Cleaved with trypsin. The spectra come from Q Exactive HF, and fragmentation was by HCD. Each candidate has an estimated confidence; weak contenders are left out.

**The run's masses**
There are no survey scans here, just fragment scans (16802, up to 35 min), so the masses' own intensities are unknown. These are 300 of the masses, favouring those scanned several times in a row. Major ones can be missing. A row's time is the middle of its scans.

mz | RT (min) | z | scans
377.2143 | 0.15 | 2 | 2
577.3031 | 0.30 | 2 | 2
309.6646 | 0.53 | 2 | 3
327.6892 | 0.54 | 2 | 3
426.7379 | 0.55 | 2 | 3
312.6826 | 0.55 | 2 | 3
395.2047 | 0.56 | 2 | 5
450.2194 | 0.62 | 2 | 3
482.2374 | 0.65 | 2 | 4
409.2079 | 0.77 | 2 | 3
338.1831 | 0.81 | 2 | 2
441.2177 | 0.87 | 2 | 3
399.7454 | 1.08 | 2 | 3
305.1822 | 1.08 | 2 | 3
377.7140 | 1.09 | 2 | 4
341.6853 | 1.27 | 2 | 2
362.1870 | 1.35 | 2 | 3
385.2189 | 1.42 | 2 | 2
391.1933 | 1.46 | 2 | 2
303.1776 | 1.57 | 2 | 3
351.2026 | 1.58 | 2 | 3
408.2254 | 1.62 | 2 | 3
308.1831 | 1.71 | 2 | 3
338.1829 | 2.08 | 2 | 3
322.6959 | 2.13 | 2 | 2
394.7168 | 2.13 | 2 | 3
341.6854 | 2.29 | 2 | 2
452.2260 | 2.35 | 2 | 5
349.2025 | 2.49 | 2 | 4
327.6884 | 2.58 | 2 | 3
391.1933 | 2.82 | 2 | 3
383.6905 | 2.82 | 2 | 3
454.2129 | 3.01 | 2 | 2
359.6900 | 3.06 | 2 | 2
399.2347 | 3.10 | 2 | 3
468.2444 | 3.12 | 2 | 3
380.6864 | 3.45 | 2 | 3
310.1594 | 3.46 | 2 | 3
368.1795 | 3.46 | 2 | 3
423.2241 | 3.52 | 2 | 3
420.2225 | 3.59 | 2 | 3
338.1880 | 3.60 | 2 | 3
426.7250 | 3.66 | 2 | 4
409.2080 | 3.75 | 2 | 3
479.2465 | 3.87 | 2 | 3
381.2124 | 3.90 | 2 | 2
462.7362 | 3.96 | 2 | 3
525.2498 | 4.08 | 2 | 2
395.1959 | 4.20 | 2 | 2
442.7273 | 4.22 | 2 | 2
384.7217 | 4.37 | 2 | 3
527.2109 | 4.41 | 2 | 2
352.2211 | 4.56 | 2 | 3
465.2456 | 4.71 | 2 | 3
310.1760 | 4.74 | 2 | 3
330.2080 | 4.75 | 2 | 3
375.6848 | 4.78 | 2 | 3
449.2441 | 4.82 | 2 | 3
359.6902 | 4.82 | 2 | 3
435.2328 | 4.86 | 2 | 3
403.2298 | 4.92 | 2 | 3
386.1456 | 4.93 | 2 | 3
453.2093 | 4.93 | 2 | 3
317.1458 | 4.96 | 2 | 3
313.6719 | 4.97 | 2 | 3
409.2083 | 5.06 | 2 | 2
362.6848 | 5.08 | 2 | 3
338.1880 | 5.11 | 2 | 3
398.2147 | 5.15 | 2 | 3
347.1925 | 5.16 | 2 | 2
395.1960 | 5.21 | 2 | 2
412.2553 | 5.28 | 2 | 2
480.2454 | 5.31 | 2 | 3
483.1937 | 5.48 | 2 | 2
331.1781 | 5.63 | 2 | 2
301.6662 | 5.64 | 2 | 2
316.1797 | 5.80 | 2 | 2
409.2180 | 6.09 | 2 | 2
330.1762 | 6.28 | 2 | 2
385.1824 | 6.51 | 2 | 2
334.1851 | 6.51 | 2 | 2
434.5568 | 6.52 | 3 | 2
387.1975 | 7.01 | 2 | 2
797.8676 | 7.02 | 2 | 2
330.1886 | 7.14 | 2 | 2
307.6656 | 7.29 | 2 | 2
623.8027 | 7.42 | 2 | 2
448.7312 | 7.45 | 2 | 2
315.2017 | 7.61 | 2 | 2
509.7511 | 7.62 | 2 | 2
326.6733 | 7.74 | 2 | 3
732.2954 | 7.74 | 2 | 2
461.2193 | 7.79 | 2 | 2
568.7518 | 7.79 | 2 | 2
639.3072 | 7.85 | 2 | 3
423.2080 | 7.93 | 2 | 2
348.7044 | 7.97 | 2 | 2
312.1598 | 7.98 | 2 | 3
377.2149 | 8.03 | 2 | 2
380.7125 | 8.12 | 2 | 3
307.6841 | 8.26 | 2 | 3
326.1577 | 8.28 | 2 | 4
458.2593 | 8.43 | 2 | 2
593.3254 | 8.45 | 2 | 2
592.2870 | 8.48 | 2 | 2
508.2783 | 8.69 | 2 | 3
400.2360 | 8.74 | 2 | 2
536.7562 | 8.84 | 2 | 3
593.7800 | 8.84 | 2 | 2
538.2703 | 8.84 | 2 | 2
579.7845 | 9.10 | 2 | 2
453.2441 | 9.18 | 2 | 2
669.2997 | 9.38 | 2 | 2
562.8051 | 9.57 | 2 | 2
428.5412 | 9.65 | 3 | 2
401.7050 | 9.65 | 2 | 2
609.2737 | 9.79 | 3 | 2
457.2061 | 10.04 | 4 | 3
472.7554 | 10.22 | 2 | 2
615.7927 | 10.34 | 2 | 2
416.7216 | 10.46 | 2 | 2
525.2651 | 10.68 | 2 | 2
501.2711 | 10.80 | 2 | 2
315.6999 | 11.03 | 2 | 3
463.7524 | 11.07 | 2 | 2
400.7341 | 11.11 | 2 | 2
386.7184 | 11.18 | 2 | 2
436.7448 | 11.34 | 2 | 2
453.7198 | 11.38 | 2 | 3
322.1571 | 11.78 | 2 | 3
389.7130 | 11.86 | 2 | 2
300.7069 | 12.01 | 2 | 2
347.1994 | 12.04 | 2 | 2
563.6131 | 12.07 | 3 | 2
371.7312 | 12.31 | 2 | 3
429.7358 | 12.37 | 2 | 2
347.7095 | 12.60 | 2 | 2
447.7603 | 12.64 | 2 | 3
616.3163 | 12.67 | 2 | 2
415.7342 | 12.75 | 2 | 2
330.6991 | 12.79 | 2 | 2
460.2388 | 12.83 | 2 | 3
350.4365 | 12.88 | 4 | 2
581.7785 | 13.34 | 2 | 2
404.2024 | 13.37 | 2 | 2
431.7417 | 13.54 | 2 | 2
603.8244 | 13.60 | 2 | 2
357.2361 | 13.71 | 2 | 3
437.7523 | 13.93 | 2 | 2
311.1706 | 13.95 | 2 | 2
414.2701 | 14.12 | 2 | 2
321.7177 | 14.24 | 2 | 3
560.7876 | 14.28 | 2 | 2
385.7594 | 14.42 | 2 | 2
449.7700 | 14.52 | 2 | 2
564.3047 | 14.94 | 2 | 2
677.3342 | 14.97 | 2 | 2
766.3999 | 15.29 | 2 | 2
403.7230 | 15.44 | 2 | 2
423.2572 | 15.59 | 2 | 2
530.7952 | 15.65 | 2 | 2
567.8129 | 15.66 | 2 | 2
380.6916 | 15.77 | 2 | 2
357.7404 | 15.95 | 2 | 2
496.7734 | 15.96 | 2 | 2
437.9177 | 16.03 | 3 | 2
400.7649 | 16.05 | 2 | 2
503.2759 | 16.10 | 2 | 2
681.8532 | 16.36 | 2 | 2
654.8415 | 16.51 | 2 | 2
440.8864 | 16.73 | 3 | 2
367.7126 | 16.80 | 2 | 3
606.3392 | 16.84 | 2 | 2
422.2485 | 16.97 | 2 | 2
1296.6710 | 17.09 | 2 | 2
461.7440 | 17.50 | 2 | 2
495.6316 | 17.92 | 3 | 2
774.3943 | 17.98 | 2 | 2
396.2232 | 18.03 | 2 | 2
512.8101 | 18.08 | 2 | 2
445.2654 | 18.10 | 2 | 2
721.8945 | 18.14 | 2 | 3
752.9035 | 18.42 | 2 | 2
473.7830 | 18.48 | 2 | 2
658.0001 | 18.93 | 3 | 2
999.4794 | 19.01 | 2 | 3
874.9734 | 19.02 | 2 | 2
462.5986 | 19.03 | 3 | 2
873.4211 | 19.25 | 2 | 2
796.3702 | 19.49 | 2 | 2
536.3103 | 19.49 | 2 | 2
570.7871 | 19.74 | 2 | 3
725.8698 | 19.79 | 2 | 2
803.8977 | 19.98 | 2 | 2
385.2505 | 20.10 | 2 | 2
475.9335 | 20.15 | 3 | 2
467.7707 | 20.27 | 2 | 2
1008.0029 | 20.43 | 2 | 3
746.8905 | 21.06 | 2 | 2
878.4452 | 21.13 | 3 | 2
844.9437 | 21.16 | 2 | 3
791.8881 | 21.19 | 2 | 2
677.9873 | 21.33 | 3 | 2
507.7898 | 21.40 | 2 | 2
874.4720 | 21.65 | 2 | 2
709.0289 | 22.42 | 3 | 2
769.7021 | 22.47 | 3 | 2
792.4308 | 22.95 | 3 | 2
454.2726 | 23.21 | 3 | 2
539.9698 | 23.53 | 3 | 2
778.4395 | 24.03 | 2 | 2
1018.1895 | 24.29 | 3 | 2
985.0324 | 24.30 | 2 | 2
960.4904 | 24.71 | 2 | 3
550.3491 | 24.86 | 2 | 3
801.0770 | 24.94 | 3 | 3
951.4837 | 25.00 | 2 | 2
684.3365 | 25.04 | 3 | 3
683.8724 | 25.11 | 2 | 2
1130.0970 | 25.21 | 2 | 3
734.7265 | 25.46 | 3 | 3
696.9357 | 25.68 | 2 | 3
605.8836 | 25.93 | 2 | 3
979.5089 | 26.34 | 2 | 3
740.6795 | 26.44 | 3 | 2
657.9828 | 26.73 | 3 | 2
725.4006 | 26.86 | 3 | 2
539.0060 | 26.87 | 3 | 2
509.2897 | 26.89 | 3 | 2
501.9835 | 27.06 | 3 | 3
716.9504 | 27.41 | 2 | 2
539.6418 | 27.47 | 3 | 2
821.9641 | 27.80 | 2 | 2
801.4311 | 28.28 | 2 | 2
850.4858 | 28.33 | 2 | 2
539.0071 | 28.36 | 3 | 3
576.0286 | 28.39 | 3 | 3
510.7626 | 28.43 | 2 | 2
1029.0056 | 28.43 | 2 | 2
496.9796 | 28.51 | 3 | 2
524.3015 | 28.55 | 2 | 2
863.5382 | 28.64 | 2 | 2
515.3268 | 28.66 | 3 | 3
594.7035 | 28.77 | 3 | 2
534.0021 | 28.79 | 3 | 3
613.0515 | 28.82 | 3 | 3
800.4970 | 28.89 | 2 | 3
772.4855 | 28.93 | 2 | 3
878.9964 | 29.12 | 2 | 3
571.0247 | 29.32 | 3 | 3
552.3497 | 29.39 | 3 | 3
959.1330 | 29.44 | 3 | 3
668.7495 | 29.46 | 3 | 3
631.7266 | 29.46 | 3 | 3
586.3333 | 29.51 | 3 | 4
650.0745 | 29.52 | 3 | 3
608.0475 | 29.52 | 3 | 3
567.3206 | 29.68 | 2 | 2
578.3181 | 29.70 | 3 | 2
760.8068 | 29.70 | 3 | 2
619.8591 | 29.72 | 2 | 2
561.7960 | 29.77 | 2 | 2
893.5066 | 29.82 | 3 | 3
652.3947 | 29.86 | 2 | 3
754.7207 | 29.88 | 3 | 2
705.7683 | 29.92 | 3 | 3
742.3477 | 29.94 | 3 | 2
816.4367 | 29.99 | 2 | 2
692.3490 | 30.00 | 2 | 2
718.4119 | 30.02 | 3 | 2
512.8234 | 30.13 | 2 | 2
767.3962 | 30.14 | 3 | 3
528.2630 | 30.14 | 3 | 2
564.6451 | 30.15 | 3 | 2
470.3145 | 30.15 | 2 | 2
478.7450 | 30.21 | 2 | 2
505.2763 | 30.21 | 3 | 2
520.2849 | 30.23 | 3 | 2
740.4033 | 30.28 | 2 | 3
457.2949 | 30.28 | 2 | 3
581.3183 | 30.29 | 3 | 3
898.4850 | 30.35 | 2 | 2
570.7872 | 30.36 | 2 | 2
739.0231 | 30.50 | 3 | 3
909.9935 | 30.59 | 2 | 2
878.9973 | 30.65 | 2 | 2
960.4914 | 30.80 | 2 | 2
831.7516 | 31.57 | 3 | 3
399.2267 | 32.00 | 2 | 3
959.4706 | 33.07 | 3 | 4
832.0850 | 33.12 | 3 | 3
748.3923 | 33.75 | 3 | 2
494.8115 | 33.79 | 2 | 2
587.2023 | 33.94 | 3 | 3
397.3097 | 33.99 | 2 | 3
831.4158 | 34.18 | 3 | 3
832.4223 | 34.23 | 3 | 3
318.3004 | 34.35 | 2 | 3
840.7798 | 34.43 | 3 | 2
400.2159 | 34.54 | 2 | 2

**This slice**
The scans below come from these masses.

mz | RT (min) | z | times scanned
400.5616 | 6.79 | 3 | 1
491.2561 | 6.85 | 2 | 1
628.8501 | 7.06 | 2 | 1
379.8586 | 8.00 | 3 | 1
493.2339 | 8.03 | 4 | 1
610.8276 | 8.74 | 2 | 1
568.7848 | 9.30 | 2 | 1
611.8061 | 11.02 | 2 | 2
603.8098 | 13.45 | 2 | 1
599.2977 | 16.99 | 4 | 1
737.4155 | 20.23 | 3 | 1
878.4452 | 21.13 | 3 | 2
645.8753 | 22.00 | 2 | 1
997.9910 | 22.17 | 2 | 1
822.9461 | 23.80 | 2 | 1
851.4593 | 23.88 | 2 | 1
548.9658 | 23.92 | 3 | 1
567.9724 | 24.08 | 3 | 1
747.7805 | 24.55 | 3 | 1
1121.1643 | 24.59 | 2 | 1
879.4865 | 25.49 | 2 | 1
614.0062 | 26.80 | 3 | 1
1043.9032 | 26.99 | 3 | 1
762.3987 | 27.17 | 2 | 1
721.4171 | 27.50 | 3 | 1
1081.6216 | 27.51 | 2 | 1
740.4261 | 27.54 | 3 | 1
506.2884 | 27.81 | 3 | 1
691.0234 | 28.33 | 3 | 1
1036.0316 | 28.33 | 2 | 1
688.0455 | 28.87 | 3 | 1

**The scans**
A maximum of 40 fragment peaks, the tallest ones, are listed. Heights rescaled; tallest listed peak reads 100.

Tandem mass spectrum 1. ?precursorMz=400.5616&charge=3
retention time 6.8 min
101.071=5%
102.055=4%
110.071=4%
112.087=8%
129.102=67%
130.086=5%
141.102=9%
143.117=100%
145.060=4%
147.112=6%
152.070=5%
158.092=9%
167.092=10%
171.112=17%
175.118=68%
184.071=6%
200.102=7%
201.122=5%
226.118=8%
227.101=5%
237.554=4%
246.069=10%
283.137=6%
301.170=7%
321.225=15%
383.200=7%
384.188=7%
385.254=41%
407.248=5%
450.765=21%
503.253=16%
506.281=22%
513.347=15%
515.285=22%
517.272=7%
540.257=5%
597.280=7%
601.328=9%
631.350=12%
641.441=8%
Peptide matches:
1) AVESGDKKPLR | 0.99
Fragment assignments: 175.118: y(1), 385.254: y(3), 513.347: y(4), 641.441: y(5), 321.225: y(5)++, 407.248: y(7)++, 450.765: y(8)++, 515.285: y(9)++, 171.112: b(2), 158.092: y(1)-NH3, 506.281: y(9)-H2O++, 143.117: a(2), 145.060: internal SG, 102.055: immonium E, 112.087: immonium R-NH3

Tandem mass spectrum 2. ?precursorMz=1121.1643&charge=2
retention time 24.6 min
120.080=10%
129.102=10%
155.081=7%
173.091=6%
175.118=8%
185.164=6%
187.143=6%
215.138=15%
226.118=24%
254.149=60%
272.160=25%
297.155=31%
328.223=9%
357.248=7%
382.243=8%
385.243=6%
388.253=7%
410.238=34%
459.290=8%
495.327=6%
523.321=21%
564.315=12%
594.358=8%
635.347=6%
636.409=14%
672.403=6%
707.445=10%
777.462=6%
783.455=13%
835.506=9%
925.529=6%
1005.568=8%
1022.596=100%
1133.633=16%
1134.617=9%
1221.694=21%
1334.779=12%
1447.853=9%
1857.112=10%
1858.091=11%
Peptide matches:
1) ATVIPQALLLAQPGPVNVAGLAK | 0.99
Fragment assignments: 388.253: y(4), 459.290: y(5), 672.403: y(7), 1022.596: y(11), 1221.694: y(13), 1334.779: y(14), 1447.853: y(15), 1857.112: y(19), 173.091: b(2), 272.160: b(3), 385.243: b(4), 129.102: y(1)-H2O, 1005.568: y(11)-NH3, 1133.633: y(12)-NH3, 155.081: b(2)-H2O, 254.149: b(3)-H2O, 357.248: a(4), 226.118: internal PQ, 297.155: internal PQA, 410.238: internal IPQA, 523.321: internal PQALL, 564.315: internal PGPVNV, 636.409: internal PQALLL

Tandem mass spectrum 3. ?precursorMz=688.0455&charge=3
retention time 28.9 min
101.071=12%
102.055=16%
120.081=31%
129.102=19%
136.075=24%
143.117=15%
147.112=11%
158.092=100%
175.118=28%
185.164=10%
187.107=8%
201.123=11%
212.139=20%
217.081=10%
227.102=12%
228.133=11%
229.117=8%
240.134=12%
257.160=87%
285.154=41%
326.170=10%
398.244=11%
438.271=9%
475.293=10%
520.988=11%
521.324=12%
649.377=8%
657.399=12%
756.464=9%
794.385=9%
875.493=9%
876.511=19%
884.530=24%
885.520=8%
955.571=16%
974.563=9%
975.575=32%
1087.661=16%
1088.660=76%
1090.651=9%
Peptide matches:
1) VDPEVPIEEVAGAVQQLIR | 0.80
Fragment assignments: 175.118: y(1), 657.399: y(5), 756.464: y(6), 884.530: y(8), 955.571: y(9), 158.092: y(1)-NH3, 187.107: a(2), 228.133: internal VAG, 326.170: internal PEV, 101.071: immonium Q, 102.055: immonium E

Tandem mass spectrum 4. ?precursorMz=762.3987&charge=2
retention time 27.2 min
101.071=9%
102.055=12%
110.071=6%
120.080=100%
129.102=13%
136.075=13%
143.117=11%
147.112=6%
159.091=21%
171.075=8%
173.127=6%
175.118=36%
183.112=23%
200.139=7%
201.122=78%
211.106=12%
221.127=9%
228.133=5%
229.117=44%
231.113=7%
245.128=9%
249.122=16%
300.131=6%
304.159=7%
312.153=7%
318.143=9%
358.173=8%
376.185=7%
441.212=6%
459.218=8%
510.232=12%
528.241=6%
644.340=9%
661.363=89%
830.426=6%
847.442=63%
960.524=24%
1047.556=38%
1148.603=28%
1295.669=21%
Peptide matches:
1) EVFTSLWPFIER | 0.99
Fragment assignments: 175.118: y(1), 304.159: y(2), 661.363: y(5), 847.442: y(6), 960.524: y(7), 1047.556: y(8), 1148.603: y(9), 1295.669: y(10), 229.117: b(2), 376.185: b(3), 644.340: y(5)-NH3, 211.106: b(2)-H2O, 358.173: b(3)-H2O, 459.218: b(4)-H2O, 102.055: a(1), 201.122: a(2), 221.127: internal FT-CO, 231.113: internal FT-H2O, 245.128: internal PF, 249.122: internal FT, 120.080: immonium F, 159.091: immonium W

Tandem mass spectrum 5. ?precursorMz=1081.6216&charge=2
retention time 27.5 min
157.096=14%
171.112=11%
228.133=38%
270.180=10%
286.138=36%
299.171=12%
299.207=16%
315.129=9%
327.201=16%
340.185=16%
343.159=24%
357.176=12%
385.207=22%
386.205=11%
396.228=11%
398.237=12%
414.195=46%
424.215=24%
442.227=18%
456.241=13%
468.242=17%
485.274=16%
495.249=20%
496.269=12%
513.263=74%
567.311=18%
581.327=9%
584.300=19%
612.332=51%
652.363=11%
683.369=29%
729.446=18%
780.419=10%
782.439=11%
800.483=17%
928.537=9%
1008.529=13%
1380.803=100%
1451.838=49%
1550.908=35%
Peptide matches:
1) VGAVDAVVAPELLQAGALDLIK | 0.99
Fragment assignments: 729.446: y(7), 800.483: y(8), 928.537: y(9), 1380.803: y(13), 1451.838: y(14), 1550.908: y(15), 157.096: b(2), 228.133: b(3), 327.201: b(4), 442.227: b(5), 513.263: b(6), 612.332: b(7), 782.439: b(9), 1008.529: b(11), 424.215: b(5)-H2O, 495.249: b(6)-H2O, 299.207: a(4), 171.112: internal AV, 270.180: internal AVV, 286.138: internal AVD, 340.185: internal PEL, 343.159: internal GAVD, 357.176: internal AVDA, 385.207: internal VDAV, 581.327: internal PELLQ, 652.363: internal PELLQA

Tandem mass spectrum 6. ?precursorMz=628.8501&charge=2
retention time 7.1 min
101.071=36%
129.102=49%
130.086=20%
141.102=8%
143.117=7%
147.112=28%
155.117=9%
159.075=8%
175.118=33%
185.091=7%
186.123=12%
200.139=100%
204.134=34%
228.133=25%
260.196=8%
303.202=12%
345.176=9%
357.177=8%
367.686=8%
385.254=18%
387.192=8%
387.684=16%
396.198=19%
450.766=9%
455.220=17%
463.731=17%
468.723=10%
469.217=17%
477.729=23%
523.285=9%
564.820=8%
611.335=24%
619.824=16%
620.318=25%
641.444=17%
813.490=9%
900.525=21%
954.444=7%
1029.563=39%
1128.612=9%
Relative to scan 1, the neutral mass is about 57.02 Da heavier. The peaks in common include scan 1's y(1), y(3), y(5) and y(8)++. Moved by the same mass: that scan's b(2) to 228.133.
Peptide matches:
1) (cam)-AVESGDKKPLR | 0.80
Fragment assignments: 175.118: y(1), 385.254: y(3), 641.444: y(5), 813.490: y(7), 900.525: y(8), 450.766: y(8)++, 1029.563: y(9), 564.820: y(10)++, 228.133: b(2), 357.177: b(3), 101.071: a(1), 200.139: a(2)

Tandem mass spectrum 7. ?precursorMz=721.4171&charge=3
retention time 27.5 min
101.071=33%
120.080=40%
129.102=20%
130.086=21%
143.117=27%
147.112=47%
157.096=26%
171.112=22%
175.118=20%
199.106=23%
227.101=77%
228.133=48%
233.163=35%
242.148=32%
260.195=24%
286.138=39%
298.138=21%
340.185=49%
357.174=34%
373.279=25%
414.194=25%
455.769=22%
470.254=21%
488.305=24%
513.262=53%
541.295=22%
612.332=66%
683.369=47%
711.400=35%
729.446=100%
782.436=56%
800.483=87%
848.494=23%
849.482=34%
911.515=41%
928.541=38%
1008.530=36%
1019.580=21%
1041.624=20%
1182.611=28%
Same neutral mass as scan 5, at another charge and at about the same time. The peaks in common include scan 5's b(3), b(6), b(7), b(9), b(11), y(7), y(8) and y(9).
Peptide matches:
1) VGAVDAVVAPELLQAGALDLIK | 0.99
Fragment assignments: 147.112: y(1), 260.195: y(2), 373.279: y(3), 488.305: y(4), 729.446: y(7), 800.483: y(8), 928.541: y(9), 1041.624: y(10), 157.096: b(2), 228.133: b(3), 513.262: b(6), 612.332: b(7), 711.400: b(8), 782.436: b(9), 1008.530: b(11), 130.086: y(1)-NH3, 911.515: y(9)-NH3, 455.769: y(9)-H2O++, 129.102: a(2), 143.117: internal AV-CO, 171.112: internal AV, 199.106: internal PE-CO, 227.101: internal PE, 242.148: internal LQ, 286.138: internal AVD, 298.138: internal APE, 340.185: internal PEL, 357.174: internal AVDA, 101.071: immonium Q

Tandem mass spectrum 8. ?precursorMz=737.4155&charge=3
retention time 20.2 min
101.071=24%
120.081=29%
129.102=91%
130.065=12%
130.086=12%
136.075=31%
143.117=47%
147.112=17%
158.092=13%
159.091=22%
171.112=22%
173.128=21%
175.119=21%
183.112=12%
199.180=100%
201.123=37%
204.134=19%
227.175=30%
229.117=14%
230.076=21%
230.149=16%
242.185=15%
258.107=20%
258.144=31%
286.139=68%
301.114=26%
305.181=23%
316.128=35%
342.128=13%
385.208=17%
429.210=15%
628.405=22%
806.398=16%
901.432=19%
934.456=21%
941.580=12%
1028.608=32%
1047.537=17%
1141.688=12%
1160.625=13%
Peptide matches: no peptide assigned

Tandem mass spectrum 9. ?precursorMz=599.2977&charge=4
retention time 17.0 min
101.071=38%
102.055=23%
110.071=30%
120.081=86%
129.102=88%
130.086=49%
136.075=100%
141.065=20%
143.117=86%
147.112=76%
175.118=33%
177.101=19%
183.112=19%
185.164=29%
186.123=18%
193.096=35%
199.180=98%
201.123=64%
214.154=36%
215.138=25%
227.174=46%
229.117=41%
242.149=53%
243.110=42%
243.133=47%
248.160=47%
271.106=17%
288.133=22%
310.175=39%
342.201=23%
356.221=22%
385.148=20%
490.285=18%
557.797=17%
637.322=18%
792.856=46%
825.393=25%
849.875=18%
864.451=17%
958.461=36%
Peptide matches:
1) ILEVLQNPEC(cam)HHVSAEDLYK | 0.90
Fragment assignments: 147.112: y(1), 310.175: y(2), 825.393: y(7), 792.856: y(13)++, 849.875: y(14)++, 227.174: b(2), 356.221: b(3), 129.102: y(1)-H2O, 130.086: y(1)-NH3, 199.180: a(2), 342.201: internal LEV, 101.071: immonium Q, 102.055: immonium E, 110.071: immonium H, 136.075: immonium Y

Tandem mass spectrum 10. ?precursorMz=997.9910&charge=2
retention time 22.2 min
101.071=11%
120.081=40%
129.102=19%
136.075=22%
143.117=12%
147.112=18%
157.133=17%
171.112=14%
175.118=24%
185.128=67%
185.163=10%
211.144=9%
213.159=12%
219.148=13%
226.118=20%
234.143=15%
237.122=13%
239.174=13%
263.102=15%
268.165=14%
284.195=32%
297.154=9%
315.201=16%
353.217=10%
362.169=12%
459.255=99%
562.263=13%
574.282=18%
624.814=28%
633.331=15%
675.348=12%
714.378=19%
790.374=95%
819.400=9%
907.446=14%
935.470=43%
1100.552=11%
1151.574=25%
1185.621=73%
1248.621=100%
Peptide matches:
1) IAVFDSNPPFGYIDPQSK | 0.99
Fragment assignments: 147.112: y(1), 234.143: y(2), 459.255: y(4), 574.282: y(5), 907.446: y(8), 1151.574: y(10), 1248.621: y(11), 624.814: y(11)++, 185.128: b(2), 284.195: b(3), 129.102: y(1)-H2O, 157.133: a(2), 143.117: internal AV-CO, 171.112: internal AV, 226.118: internal PQ, 263.102: internal FD, 362.169: internal VFD, 562.263: internal PPFGY, 675.348: internal PPFGYI, 101.071: immonium Q, 120.081: immonium F, 136.075: immonium Y

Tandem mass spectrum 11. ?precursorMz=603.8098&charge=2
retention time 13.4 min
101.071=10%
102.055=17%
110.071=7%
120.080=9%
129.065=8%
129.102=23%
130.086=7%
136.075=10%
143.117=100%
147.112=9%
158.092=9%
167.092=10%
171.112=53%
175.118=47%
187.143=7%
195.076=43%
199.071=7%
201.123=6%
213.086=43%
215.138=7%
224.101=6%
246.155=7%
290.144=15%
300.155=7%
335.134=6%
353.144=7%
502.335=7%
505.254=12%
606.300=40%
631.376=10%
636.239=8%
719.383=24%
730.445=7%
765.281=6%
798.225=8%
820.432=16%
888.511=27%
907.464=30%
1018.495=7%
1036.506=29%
Peptide matches:
1) AVESTITMQAR | 0.99
Fragment assignments: 175.118: y(1), 246.155: y(2), 505.254: y(4), 606.300: y(5), 719.383: y(6), 820.432: y(7), 907.464: y(8), 1036.506: y(9), 171.112: b(2), 300.155: b(3), 158.092: y(1)-NH3, 1018.495: y(9)-H2O, 143.117: a(2), 187.143: internal TI-CO, 215.138: internal TI, 101.071: immonium Q, 102.055: immonium E

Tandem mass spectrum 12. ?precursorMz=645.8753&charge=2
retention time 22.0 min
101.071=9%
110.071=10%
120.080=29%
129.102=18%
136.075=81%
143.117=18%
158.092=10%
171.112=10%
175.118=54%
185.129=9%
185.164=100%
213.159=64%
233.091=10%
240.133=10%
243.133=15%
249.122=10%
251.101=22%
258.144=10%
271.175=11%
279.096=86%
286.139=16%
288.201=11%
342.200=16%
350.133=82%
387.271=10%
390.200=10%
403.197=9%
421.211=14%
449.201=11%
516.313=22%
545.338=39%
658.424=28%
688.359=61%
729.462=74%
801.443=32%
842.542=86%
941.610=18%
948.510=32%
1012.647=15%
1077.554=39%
Peptide matches:
1) YDAVIALGTVIR | 0.99
Fragment assignments: 175.118: y(1), 288.201: y(2), 387.271: y(3), 545.338: y(5), 658.424: y(6), 729.462: y(7), 842.542: y(8), 941.610: y(9), 1012.647: y(10), 279.096: b(2), 350.133: b(3), 449.201: b(4), 158.092: y(1)-NH3, 271.175: y(2)-NH3, 251.101: a(2), 143.117: internal AV-CO, 171.112: internal AV, 185.129: internal IA, 185.164: internal VI-CO, 213.159: internal VI, 240.133: internal GTV-H2O, 258.144: internal GTV, 286.139: internal DAV, 136.075: immonium Y

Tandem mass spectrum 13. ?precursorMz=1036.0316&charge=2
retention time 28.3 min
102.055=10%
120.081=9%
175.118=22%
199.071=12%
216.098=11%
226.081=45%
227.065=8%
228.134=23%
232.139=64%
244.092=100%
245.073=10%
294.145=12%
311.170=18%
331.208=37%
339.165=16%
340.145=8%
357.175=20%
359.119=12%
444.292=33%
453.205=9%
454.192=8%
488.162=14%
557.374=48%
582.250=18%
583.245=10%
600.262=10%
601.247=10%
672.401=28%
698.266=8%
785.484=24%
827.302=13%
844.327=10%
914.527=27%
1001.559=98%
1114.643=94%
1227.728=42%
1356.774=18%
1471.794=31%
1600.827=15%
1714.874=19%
Peptide matches:
1) ENINEDEILSEIDLLVGR | 0.99
Fragment assignments: 175.118: y(1), 232.139: y(2), 331.208: y(3), 444.292: y(4), 557.374: y(5), 672.401: y(6), 785.484: y(7), 914.527: y(8), 1001.559: y(9), 1114.643: y(10), 1227.728: y(11), 1356.774: y(12), 1471.794: y(13), 1600.827: y(14), 1714.874: y(15), 244.092: b(2), 357.175: b(3), 600.262: b(5), 844.327: b(7), 226.081: b(2)-H2O, 227.065: b(2)-NH3, 339.165: b(3)-H2O, 340.145: b(3)-NH3, 453.205: b(4)-H2O, 454.192: b(4)-NH3, 582.250: b(5)-H2O, 698.266: b(6)-NH3, 827.302: b(7)-NH3, 102.055: a(1), 216.098: a(2), 228.134: internal NI, 359.119: internal NED, 488.162: internal NEDE

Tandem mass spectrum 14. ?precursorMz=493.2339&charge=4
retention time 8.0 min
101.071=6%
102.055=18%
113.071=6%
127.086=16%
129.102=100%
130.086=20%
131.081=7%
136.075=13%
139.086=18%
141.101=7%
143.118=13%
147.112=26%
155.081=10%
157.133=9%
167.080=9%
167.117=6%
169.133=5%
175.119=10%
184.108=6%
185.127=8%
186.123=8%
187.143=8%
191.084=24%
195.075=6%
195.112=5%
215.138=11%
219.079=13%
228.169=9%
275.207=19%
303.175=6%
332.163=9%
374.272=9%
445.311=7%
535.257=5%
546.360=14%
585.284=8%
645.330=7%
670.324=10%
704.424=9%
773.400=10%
Peptide matches:
1) M(ox)ALEGKDDNEM(ox)GTTAVKK | 0.90
Fragment assignments: 147.112: y(1), 275.207: y(2), 374.272: y(3), 445.311: y(4), 546.360: y(5), 704.424: y(7), 219.079: b(2), 332.163: b(3), 129.102: y(1)-H2O, 130.086: y(1)-NH3, 155.081: b(2)-CH4SO, 191.084: a(2), 102.055: immonium E

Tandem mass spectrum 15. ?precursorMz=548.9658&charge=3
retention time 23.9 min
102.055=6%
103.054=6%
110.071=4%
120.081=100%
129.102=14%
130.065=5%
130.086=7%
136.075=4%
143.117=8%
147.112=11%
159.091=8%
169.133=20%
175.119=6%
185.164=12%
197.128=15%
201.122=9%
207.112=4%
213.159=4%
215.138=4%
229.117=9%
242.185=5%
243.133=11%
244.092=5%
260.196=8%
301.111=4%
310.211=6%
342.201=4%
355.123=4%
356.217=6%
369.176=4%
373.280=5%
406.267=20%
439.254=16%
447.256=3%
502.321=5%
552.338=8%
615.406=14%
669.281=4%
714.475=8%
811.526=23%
Peptide matches:
1) VEDQGASFPVIEILK | 0.99
Fragment assignments: 147.112: y(1), 260.196: y(2), 373.280: y(3), 502.321: y(4), 615.406: y(5), 714.475: y(6), 811.526: y(7), 406.267: y(7)++, 229.117: b(2), 129.102: y(1)-H2O, 130.086: y(1)-NH3, 242.185: y(2)-H2O, 669.281: b(7)-H2O, 201.122: a(2), 169.133: internal PV-CO, 185.164: internal VI-CO, 197.128: internal PV, 213.159: internal VI, 215.138: internal IE-CO, 243.133: internal IE, 244.092: internal DQ, 301.111: internal DQG, 310.211: internal PVI, 342.201: internal VIE, 356.217: internal IEI, 439.254: internal PVIE, 552.338: internal PVIEI, 102.055: immonium E, 120.081: immonium F

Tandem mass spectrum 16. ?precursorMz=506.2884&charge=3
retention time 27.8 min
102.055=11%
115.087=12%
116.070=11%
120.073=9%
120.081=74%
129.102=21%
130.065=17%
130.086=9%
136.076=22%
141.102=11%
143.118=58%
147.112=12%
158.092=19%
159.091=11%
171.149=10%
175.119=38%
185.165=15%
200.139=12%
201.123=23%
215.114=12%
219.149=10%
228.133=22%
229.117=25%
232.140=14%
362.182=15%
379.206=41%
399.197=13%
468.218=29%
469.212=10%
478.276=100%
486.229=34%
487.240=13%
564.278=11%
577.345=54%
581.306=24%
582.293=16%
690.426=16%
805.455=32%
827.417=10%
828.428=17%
Peptide matches:
1) (cam)-LGGNSLLDLVVFGR | 0.75
Fragment assignments: 175.119: y(1), 232.140: y(2), 379.206: y(3), 478.276: y(4), 577.345: y(5), 690.426: y(6), 805.455: y(7), 228.133: b(2), 399.197: b(4), 486.229: b(5), 827.417: b(8), 158.092: y(1)-NH3, 215.114: y(2)-NH3, 362.182: y(3)-NH3, 468.218: b(5)-H2O, 581.306: b(6)-H2O, 582.293: b(6)-NH3, 143.118: a(1), 200.139: a(2), 201.123: internal SL, 229.117: internal LD, 120.081: immonium F

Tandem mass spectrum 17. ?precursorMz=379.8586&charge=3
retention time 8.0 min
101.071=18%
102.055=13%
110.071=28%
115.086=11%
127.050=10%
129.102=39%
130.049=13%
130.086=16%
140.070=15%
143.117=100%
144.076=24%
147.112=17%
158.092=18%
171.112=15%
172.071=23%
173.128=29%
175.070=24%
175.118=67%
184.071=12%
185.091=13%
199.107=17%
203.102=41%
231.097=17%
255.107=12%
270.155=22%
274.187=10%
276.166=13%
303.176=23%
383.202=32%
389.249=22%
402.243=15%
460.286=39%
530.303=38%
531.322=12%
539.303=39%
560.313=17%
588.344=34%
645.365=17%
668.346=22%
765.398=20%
Peptide matches:
1) AVDSPEHQVR | 0.99
Fragment assignments: 175.118: y(1), 274.187: y(2), 402.243: y(3), 539.303: y(4), 270.155: y(4)++, 668.346: y(5), 765.398: y(6), 383.202: y(6)++, 171.112: b(2), 158.092: y(1)-NH3, 143.117: a(2), 185.091: internal SP, 101.071: immonium Q, 102.055: immonium E, 110.071: immonium H

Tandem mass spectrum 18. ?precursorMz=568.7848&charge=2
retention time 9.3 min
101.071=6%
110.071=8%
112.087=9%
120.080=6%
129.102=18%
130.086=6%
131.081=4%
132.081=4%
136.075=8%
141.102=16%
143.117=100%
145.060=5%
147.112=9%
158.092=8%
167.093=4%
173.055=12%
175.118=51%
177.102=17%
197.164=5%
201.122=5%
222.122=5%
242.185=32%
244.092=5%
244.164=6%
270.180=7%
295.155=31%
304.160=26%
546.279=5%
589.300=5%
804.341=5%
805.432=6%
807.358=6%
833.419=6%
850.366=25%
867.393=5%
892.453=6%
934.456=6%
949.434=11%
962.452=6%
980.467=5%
Peptide matches:
1) (cam)-IVYDREER | 0.50
Fragment assignments: 175.118: y(1), 304.160: y(2), 589.300: y(4), 295.155: y(4)++, 867.393: y(6), 270.180: b(2), 833.419: b(6), 962.452: b(7), 158.092: y(1)-NH3, 850.366: y(6)-NH3, 949.434: y(7)-NH3, 143.117: a(1), 242.185: a(2), 934.456: a(7), 112.087: immonium R-NH3, 136.075: immonium Y

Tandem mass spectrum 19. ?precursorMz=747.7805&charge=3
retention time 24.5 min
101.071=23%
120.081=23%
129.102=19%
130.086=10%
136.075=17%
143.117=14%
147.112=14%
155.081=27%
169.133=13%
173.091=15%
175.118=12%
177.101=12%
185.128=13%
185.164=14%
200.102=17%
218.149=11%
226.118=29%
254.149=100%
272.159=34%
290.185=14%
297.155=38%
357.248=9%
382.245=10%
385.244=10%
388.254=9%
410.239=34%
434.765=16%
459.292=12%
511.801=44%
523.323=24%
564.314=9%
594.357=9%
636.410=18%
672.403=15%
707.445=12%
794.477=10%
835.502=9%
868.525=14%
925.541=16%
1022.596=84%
The same neutral mass as scan 2, in a different charge state and at about the same time. The peaks in common include that scan's b(2), b(3), b(4), y(4), y(5), y(7) and y(11).
Peptide matches:
1) ATVIPQALLLAQPGPVNVAGLAK | 0.99
Fragment assignments: 147.112: y(1), 218.149: y(2), 388.254: y(4), 459.292: y(5), 672.403: y(7), 868.525: y(9), 434.765: y(9)++, 925.541: y(10), 1022.596: y(11), 511.801: y(11)++, 173.091: b(2), 272.159: b(3), 385.244: b(4), 794.477: b(8), 129.102: y(1)-H2O, 130.086: y(1)-NH3, 155.081: b(2)-H2O, 254.149: b(3)-H2O, 357.248: a(4), 185.128: internal AL, 200.102: internal QA, 226.118: internal PQ, 297.155: internal PQA, 410.239: internal IPQA, 523.323: internal PQALL, 564.314: internal PGPVNV, 636.410: internal PQALLL, 101.071: immonium Q

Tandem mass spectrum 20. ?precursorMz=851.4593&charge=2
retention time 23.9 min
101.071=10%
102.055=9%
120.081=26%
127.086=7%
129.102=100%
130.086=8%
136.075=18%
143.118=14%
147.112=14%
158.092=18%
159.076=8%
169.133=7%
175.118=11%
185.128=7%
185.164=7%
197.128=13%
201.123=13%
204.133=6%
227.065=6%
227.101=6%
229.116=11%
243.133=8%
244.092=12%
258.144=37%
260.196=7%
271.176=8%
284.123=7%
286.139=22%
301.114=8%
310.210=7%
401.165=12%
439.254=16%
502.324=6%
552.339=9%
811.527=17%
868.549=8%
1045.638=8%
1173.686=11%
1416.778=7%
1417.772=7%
Peptide matches:
1) (cam)-VEDQGASFPVIEILK | 0.30
2) VE(cam)DQGASFPVIEILK | 0.05
Fragment assignments under the best match: 147.112: y(1), 260.196: y(2), 502.324: y(4), 811.527: y(7), 1173.686: y(11), 1416.778: y(13), 286.139: b(2), 401.165: b(3), 130.086: y(1)-NH3, 129.102: a(1), 258.144: a(2), 159.076: internal AS, 169.133: internal PV-CO, 197.128: internal PV, 243.133: internal IE, 244.092: internal DQ, 301.114: internal DQG, 310.210: internal PVI, 439.254: internal PVIE, 552.339: internal PVIEI, 101.071: immonium Q, 102.055: immonium E, 120.081: immonium F, 1417.772: y(13) isotope

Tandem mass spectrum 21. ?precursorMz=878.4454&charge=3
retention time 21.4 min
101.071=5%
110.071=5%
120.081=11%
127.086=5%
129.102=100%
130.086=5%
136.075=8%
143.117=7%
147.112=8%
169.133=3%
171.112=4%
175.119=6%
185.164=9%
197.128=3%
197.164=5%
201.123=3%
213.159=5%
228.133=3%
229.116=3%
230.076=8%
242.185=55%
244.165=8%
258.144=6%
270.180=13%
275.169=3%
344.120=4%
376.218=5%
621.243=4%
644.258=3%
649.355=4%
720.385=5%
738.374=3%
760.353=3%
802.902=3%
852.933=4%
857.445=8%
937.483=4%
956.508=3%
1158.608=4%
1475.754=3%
Peptide matches:
1) (cam)-VINDNFGIVEGLM(ox)TTVHATTATQK | 0.65
Fragment assignments: 147.112: y(1), 275.169: y(2), 376.218: y(3), 649.355: y(6), 720.385: y(7), 857.445: y(8), 956.508: y(9), 1158.608: y(11), 1475.754: y(14), 738.374: y(14)++, 802.902: y(15)++, 937.483: y(18)++, 270.180: b(2), 760.353: b(6), 130.086: y(1)-NH3, 258.144: y(2)-NH3, 129.102: a(1), 242.185: a(2), 143.117: internal GI-CO, 171.112: internal GI, 185.164: internal IV-CO, 201.123: internal TV, 213.159: internal IV, 228.133: internal IN, 229.116: internal VE, 230.076: internal ND, 344.120: internal NDN, 101.071: immonium Q, 110.071: immonium H, 120.081: immonium F

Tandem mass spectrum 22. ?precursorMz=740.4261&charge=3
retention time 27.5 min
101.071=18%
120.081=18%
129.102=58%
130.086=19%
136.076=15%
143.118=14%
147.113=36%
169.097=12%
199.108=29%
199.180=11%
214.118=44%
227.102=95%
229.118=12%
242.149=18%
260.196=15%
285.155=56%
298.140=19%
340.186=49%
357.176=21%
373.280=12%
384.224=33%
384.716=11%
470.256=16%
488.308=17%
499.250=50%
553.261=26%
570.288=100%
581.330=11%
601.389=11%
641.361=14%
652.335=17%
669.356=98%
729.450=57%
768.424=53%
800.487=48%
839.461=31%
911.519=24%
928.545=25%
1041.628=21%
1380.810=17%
Against scan 7, this peptide measures about 57.03 Da heavier. The peaks in common include that scan's y(1), y(2), y(3), y(4), y(7), y(8), y(9) and y(10). Moved by the same mass: that scan's b(2) to 214.118, b(3) to 285.155, b(6) to 570.288, b(7) to 669.356, b(8) to 768.424.
Peptide matches:
1) (cam)-VGAVDAVVAPELLQAGALDLIK | 0.75
Fragment assignments: 147.113: y(1), 260.196: y(2), 373.280: y(3), 488.308: y(4), 601.389: y(5), 729.450: y(7), 800.487: y(8), 928.545: y(9), 1041.628: y(10), 1380.810: y(13), 214.118: b(2), 285.155: b(3), 384.224: b(4), 499.250: b(5), 570.288: b(6), 669.356: b(7), 768.424: b(8), 839.461: b(9), 130.086: y(1)-NH3, 911.519: y(9)-NH3, 129.102: a(1), 641.361: a(7), 169.097: internal AP, 199.108: internal PE-CO, 227.102: internal PE, 229.118: internal LD, 242.149: internal LQ, 298.140: internal APE, 340.186: internal PEL, 357.176: internal AVDA, 581.330: internal PELLQ, 101.071: immonium Q

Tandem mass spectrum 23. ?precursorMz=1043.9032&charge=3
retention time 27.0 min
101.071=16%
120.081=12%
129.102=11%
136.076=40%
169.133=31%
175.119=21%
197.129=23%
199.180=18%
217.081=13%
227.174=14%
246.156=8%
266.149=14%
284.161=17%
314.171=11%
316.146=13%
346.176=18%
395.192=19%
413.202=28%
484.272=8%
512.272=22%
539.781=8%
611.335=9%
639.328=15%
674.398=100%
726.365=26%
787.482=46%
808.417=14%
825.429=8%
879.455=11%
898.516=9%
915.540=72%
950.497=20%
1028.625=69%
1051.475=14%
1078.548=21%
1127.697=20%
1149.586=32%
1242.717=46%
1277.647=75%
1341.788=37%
Peptide matches:
1) IITDVHEAAQAQPVSEVVDVIQLPAFLAR | 0.99
Fragment assignments: 175.119: y(1), 246.156: y(2), 674.398: y(6), 787.482: y(7), 915.540: y(8), 1028.625: y(9), 1127.697: y(10), 1242.717: y(11), 1341.788: y(12), 227.174: b(2), 808.417: b(7), 879.455: b(8), 950.497: b(9), 1078.548: b(10), 539.781: b(10)++, 1149.586: b(11), 1277.647: b(12), 639.328: b(12)++, 898.516: y(8)-NH3, 199.180: a(2), 169.133: internal PV-CO, 197.129: internal PV, 217.081: internal TD, 266.149: internal PVS-H2O, 284.161: internal PVS, 314.171: internal VVD, 413.202: internal PVSE, 512.272: internal PVSEV, 611.335: internal PVSEVV, 101.071: immonium Q, 120.081: immonium F

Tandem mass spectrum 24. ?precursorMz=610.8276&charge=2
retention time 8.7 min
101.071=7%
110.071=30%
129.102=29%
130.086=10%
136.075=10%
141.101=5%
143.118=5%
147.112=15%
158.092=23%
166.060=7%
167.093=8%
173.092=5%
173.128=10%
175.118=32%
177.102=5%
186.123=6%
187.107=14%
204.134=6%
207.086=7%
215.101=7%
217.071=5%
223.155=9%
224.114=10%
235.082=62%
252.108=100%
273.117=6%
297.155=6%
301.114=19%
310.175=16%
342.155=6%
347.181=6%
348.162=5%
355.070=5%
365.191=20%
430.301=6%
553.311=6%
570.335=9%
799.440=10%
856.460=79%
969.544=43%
Peptide matches:
1) NHIGGTAPAQVR | 0.90
Fragment assignments: 175.118: y(1), 570.335: y(5), 799.440: y(8), 856.460: y(9), 969.544: y(10), 252.108: b(2), 365.191: b(3), 158.092: y(1)-NH3, 553.311: y(5)-NH3, 235.082: b(2)-NH3, 347.181: b(3)-H2O, 348.162: b(3)-NH3, 224.114: a(2), 173.092: internal TA, 297.155: internal PAQ, 101.071: immonium Q, 110.071: immonium H

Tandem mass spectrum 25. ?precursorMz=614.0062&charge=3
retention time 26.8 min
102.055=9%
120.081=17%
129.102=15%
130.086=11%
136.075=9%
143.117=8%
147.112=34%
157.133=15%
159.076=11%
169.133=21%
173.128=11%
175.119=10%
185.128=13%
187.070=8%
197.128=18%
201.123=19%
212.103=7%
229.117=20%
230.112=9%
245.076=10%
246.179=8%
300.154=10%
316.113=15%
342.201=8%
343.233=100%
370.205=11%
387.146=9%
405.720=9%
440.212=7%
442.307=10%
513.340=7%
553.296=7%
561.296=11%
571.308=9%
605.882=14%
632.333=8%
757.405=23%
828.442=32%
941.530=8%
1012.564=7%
Peptide matches:
1) LDIASAVSAALADEAVPVK | 0.99
Fragment assignments: 147.112: y(1), 246.179: y(2), 343.233: y(3), 513.340: y(5), 941.530: y(9), 229.117: b(2), 342.201: b(3), 571.308: b(6), 757.405: b(8), 828.442: b(9), 1012.564: b(11), 129.102: y(1)-H2O, 130.086: y(1)-NH3, 370.205: y(7)-H2O++, 405.720: y(8)-H2O++, 553.296: b(6)-H2O, 201.123: a(2), 157.133: internal IA-CO, 159.076: internal AS, 169.133: internal VP-CO, 185.128: internal IA, 187.070: internal AD, 197.128: internal VP, 212.103: internal ASA-H2O, 230.112: internal ASA, 245.076: internal DE, 300.154: internal DIA, 316.113: internal ADE, 102.055: immonium E

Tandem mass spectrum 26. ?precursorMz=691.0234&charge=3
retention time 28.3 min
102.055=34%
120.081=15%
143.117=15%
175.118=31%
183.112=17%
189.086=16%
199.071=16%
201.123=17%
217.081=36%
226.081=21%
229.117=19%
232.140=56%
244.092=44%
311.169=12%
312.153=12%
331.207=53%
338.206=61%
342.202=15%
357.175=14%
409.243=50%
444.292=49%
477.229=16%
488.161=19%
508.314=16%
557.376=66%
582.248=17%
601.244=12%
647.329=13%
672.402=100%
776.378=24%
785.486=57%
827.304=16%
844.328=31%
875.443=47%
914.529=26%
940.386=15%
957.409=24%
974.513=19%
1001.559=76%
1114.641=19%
Same neutral mass as scan 13, at another charge and at about the same time. Recurring here: scan 13's y(3), y(4), y(5), y(6), y(7), y(8), y(9) and y(10).
Peptide matches:
1) ENINEDEILSEIDLLVGR | 0.99
Fragment assignments: 175.118: y(1), 232.140: y(2), 331.207: y(3), 444.292: y(4), 557.376: y(5), 672.402: y(6), 785.486: y(7), 914.529: y(8), 1001.559: y(9), 1114.641: y(10), 244.092: b(2), 357.175: b(3), 844.328: b(7), 957.409: b(8), 226.081: b(2)-H2O, 582.248: b(5)-H2O, 827.304: b(7)-NH3, 940.386: b(8)-NH3, 102.055: a(1), 183.112: internal LS-H2O, 189.086: internal SE-CO, 199.071: internal SE-H2O, 201.123: internal LS, 217.081: internal SE, 229.117: internal ID, 342.202: internal IDL, 488.161: internal NEDE

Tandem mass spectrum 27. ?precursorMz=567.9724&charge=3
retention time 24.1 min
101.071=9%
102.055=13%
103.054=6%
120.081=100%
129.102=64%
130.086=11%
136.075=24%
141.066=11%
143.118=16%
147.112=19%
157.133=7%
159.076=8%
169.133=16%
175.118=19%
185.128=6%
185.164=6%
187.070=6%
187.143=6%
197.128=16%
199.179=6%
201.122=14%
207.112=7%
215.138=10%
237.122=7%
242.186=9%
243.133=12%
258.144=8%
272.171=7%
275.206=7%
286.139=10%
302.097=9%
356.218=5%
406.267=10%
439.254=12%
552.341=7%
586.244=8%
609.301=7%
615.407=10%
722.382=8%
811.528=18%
Peptide matches:
1) (cam)-VEDQGASFPVIEILK | 0.35
Fragment assignments: 147.112: y(1), 187.143: y(3)++, 615.407: y(5), 811.528: y(7), 406.267: y(7)++, 286.139: b(2), 586.244: b(5), 130.086: y(1)-NH3, 242.186: y(2)-H2O, 129.102: a(1), 258.144: a(2), 141.066: internal AS-H2O, 159.076: internal AS, 169.133: internal PV-CO, 197.128: internal PV, 215.138: internal IE-CO, 243.133: internal IE, 356.218: internal IEI, 439.254: internal PVIE, 552.341: internal PVIEI, 101.071: immonium Q, 102.055: immonium E, 120.081: immonium F

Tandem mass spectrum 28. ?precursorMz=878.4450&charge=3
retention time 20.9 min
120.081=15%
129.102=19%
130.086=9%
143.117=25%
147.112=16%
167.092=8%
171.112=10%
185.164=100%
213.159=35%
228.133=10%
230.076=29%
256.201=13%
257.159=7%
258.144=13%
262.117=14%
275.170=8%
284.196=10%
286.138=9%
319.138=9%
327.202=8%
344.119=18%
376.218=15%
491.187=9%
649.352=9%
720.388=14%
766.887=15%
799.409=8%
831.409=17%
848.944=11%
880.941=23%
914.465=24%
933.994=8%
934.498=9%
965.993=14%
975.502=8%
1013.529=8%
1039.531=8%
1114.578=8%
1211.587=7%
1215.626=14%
Peptide matches:
1) VINDNFGIVEGLM(ox)TTVH(cam)ATTATQK | 0.90
Fragment assignments: 147.112: y(1), 275.170: y(2), 376.218: y(3), 649.352: y(6), 720.388: y(7), 914.465: y(8), 1013.529: y(9), 1114.578: y(10), 1215.626: y(11), 766.887: y(14)++, 831.409: y(15)++, 880.941: y(16)++, 965.993: y(18)++, 1039.531: y(19)++, 213.159: b(2), 327.202: b(3), 129.102: y(1)-H2O, 130.086: y(1)-NH3, 257.159: y(2)-H2O, 258.144: y(2)-NH3, 799.409: y(15)-CH4SO++, 848.944: y(16)-CH4SO++, 933.994: y(18)-CH4SO++, 185.164: a(2), 143.117: internal GI-CO, 171.112: internal GI, 228.133: internal IN, 230.076: internal ND, 262.117: internal NF, 286.138: internal VEG, 319.138: internal NFG, 344.119: internal NDN, 491.187: internal NDNF, 120.081: immonium F, 934.498: y(18)-CH4SO++ isotope

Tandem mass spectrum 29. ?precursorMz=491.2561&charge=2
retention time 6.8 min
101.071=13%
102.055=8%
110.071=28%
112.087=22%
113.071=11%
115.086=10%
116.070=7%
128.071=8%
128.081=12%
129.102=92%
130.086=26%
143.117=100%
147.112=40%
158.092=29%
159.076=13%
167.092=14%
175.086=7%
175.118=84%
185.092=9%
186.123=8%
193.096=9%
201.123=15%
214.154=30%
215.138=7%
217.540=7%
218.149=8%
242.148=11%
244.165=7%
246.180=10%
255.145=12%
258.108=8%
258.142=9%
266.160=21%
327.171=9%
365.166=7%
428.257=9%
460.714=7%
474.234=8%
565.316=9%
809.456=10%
Peptide matches: no confident match

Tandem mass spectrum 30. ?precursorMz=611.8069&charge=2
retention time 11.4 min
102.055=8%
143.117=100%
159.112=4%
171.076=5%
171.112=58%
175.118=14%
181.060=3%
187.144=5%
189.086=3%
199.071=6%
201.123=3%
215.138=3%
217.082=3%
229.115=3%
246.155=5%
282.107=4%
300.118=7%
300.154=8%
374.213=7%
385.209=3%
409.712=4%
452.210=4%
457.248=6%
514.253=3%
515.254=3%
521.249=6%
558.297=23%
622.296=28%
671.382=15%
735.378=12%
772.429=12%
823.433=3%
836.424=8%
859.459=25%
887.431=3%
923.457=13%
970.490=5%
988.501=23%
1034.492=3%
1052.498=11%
Relative to scan 11, the neutral mass is about 15.99 Da heavier. Shared peaks include scan 11's b(2), b(3), y(1) and y(2). Shifted by that mass: scan 11's y(4) to 521.249, y(5) to 622.296, y(6) to 735.378, y(7) to 836.424, y(8) to 923.457.
Peptide matches:
1) AVESTITM(ox)QAR | 0.99
Fragment assignments: 175.118: y(1), 246.155: y(2), 374.213: y(3), 521.249: y(4), 622.296: y(5), 735.378: y(6), 836.424: y(7), 923.457: y(8), 1052.498: y(9), 171.112: b(2), 300.154: b(3), 457.248: y(4)-CH4SO, 558.297: y(5)-CH4SO, 671.382: y(6)-CH4SO, 772.429: y(7)-CH4SO, 409.712: y(7)-H2O++, 859.459: y(8)-CH4SO, 988.501: y(9)-CH4SO, 1034.492: y(9)-H2O, 143.117: a(2), 171.076: internal ST-H2O, 187.144: internal TI-CO, 189.086: internal ST, 199.071: internal ES-H2O, 201.123: internal VE-CO, 215.138: internal TI, 217.082: internal ES, 229.115: internal VE, 102.055: immonium E

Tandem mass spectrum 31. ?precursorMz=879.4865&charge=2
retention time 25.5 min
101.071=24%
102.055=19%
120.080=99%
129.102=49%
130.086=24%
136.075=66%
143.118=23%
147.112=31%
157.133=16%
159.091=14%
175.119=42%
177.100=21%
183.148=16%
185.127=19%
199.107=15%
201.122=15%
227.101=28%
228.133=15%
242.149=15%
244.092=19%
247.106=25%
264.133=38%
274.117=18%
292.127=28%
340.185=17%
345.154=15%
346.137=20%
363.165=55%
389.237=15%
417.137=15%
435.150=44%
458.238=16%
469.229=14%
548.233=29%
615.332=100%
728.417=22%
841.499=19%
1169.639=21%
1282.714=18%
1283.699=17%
Peptide matches:
1) QYAILNDVLLPELEK | 0.99
Fragment assignments: 147.112: y(1), 389.237: y(3), 615.332: y(5), 728.417: y(6), 841.499: y(7), 1169.639: y(10), 1282.714: y(11), 292.127: b(2), 363.165: b(3), 129.102: y(1)-H2O, 130.086: y(1)-NH3, 274.117: b(2)-H2O, 345.154: b(3)-H2O, 346.137: b(3)-NH3, 458.238: b(4)-H2O, 101.071: a(1), 264.133: a(2), 157.133: internal AI-CO, 185.127: internal AI, 199.107: internal PE-CO, 227.101: internal PE, 228.133: internal LN, 340.185: internal LPE, 469.229: internal PELE, 102.055: immonium E, 136.075: immonium Y

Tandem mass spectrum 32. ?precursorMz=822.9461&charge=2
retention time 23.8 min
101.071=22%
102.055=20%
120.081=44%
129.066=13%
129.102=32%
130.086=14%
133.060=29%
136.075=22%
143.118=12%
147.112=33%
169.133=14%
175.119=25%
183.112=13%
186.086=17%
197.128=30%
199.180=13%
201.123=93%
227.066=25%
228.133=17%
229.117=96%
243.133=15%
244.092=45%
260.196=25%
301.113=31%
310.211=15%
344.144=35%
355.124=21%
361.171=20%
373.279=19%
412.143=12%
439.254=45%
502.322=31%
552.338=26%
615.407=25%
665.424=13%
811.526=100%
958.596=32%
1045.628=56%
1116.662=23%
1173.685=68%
Same neutral mass as scan 15, at another charge and at about the same time. Shared peaks include scan 15's b(2), y(1), y(2), y(3), y(4), y(5) and y(7).
Peptide matches:
1) VEDQGASFPVIEILK | 0.99
Fragment assignments: 147.112: y(1), 260.196: y(2), 373.279: y(3), 502.322: y(4), 615.407: y(5), 811.526: y(7), 958.596: y(8), 1045.628: y(9), 1116.662: y(10), 1173.685: y(11), 229.117: b(2), 344.144: b(3), 129.102: y(1)-H2O, 130.086: y(1)-NH3, 201.123: a(2), 129.066: internal GA, 169.133: internal PV-CO, 186.086: internal QG, 197.128: internal PV, 243.133: internal IE, 244.092: internal DQ, 301.113: internal DQG, 310.211: internal PVI, 439.254: internal PVIE, 552.338: internal PVIEI, 665.424: internal PVIEIL, 101.071: immonium Q, 102.055: immonium E, 120.081: immonium F

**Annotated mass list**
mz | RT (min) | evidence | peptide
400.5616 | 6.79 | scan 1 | AVESGDKKPLR
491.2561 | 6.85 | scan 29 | not assigned
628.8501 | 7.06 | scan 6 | (cam)-AVESGDKKPLR (uncertain)
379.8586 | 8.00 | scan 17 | AVDSPEHQVR
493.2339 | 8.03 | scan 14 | M(ox)ALEGKDDNEM(ox)GTTAVKK
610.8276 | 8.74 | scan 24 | NHIGGTAPAQVR
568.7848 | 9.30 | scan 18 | (cam)-IVYDREER (uncertain)
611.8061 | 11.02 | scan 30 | AVESTITM(ox)QAR
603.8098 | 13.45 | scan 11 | AVESTITMQAR
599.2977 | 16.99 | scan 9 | ILEVLQNPEC(cam)HHVSAEDLYK
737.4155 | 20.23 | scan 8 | not assigned
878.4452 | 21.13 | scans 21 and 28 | VINDNFGIVEGLM(ox)TTVH(cam)ATTATQK
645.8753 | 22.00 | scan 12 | YDAVIALGTVIR
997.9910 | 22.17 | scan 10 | IAVFDSNPPFGYIDPQSK
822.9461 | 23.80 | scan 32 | VEDQGASFPVIEILK
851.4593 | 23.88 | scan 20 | (cam)-VEDQGASFPVIEILK (only a guess)
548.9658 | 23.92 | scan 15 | VEDQGASFPVIEILK
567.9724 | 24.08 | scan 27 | (cam)-VEDQGASFPVIEILK (only a guess)
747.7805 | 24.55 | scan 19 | ATVIPQALLLAQPGPVNVAGLAK
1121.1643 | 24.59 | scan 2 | ATVIPQALLLAQPGPVNVAGLAK
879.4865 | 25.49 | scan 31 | QYAILNDVLLPELEK
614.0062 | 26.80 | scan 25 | LDIASAVSAALADEAVPVK
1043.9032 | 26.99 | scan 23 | IITDVHEAAQAQPVSEVVDVIQLPAFLAR
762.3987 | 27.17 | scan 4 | EVFTSLWPFIER
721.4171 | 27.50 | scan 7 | VGAVDAVVAPELLQAGALDLIK
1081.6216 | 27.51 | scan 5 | VGAVDAVVAPELLQAGALDLIK
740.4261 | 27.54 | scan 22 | (cam)-VGAVDAVVAPELLQAGALDLIK (uncertain)
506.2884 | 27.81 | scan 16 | (cam)-LGGNSLLDLVVFGR (uncertain)
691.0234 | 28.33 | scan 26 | ENINEDEILSEIDLLVGR
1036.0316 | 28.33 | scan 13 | ENINEDEILSEIDLLVGR
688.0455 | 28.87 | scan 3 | VDPEVPIEEVAGAVQQLIR (uncertain)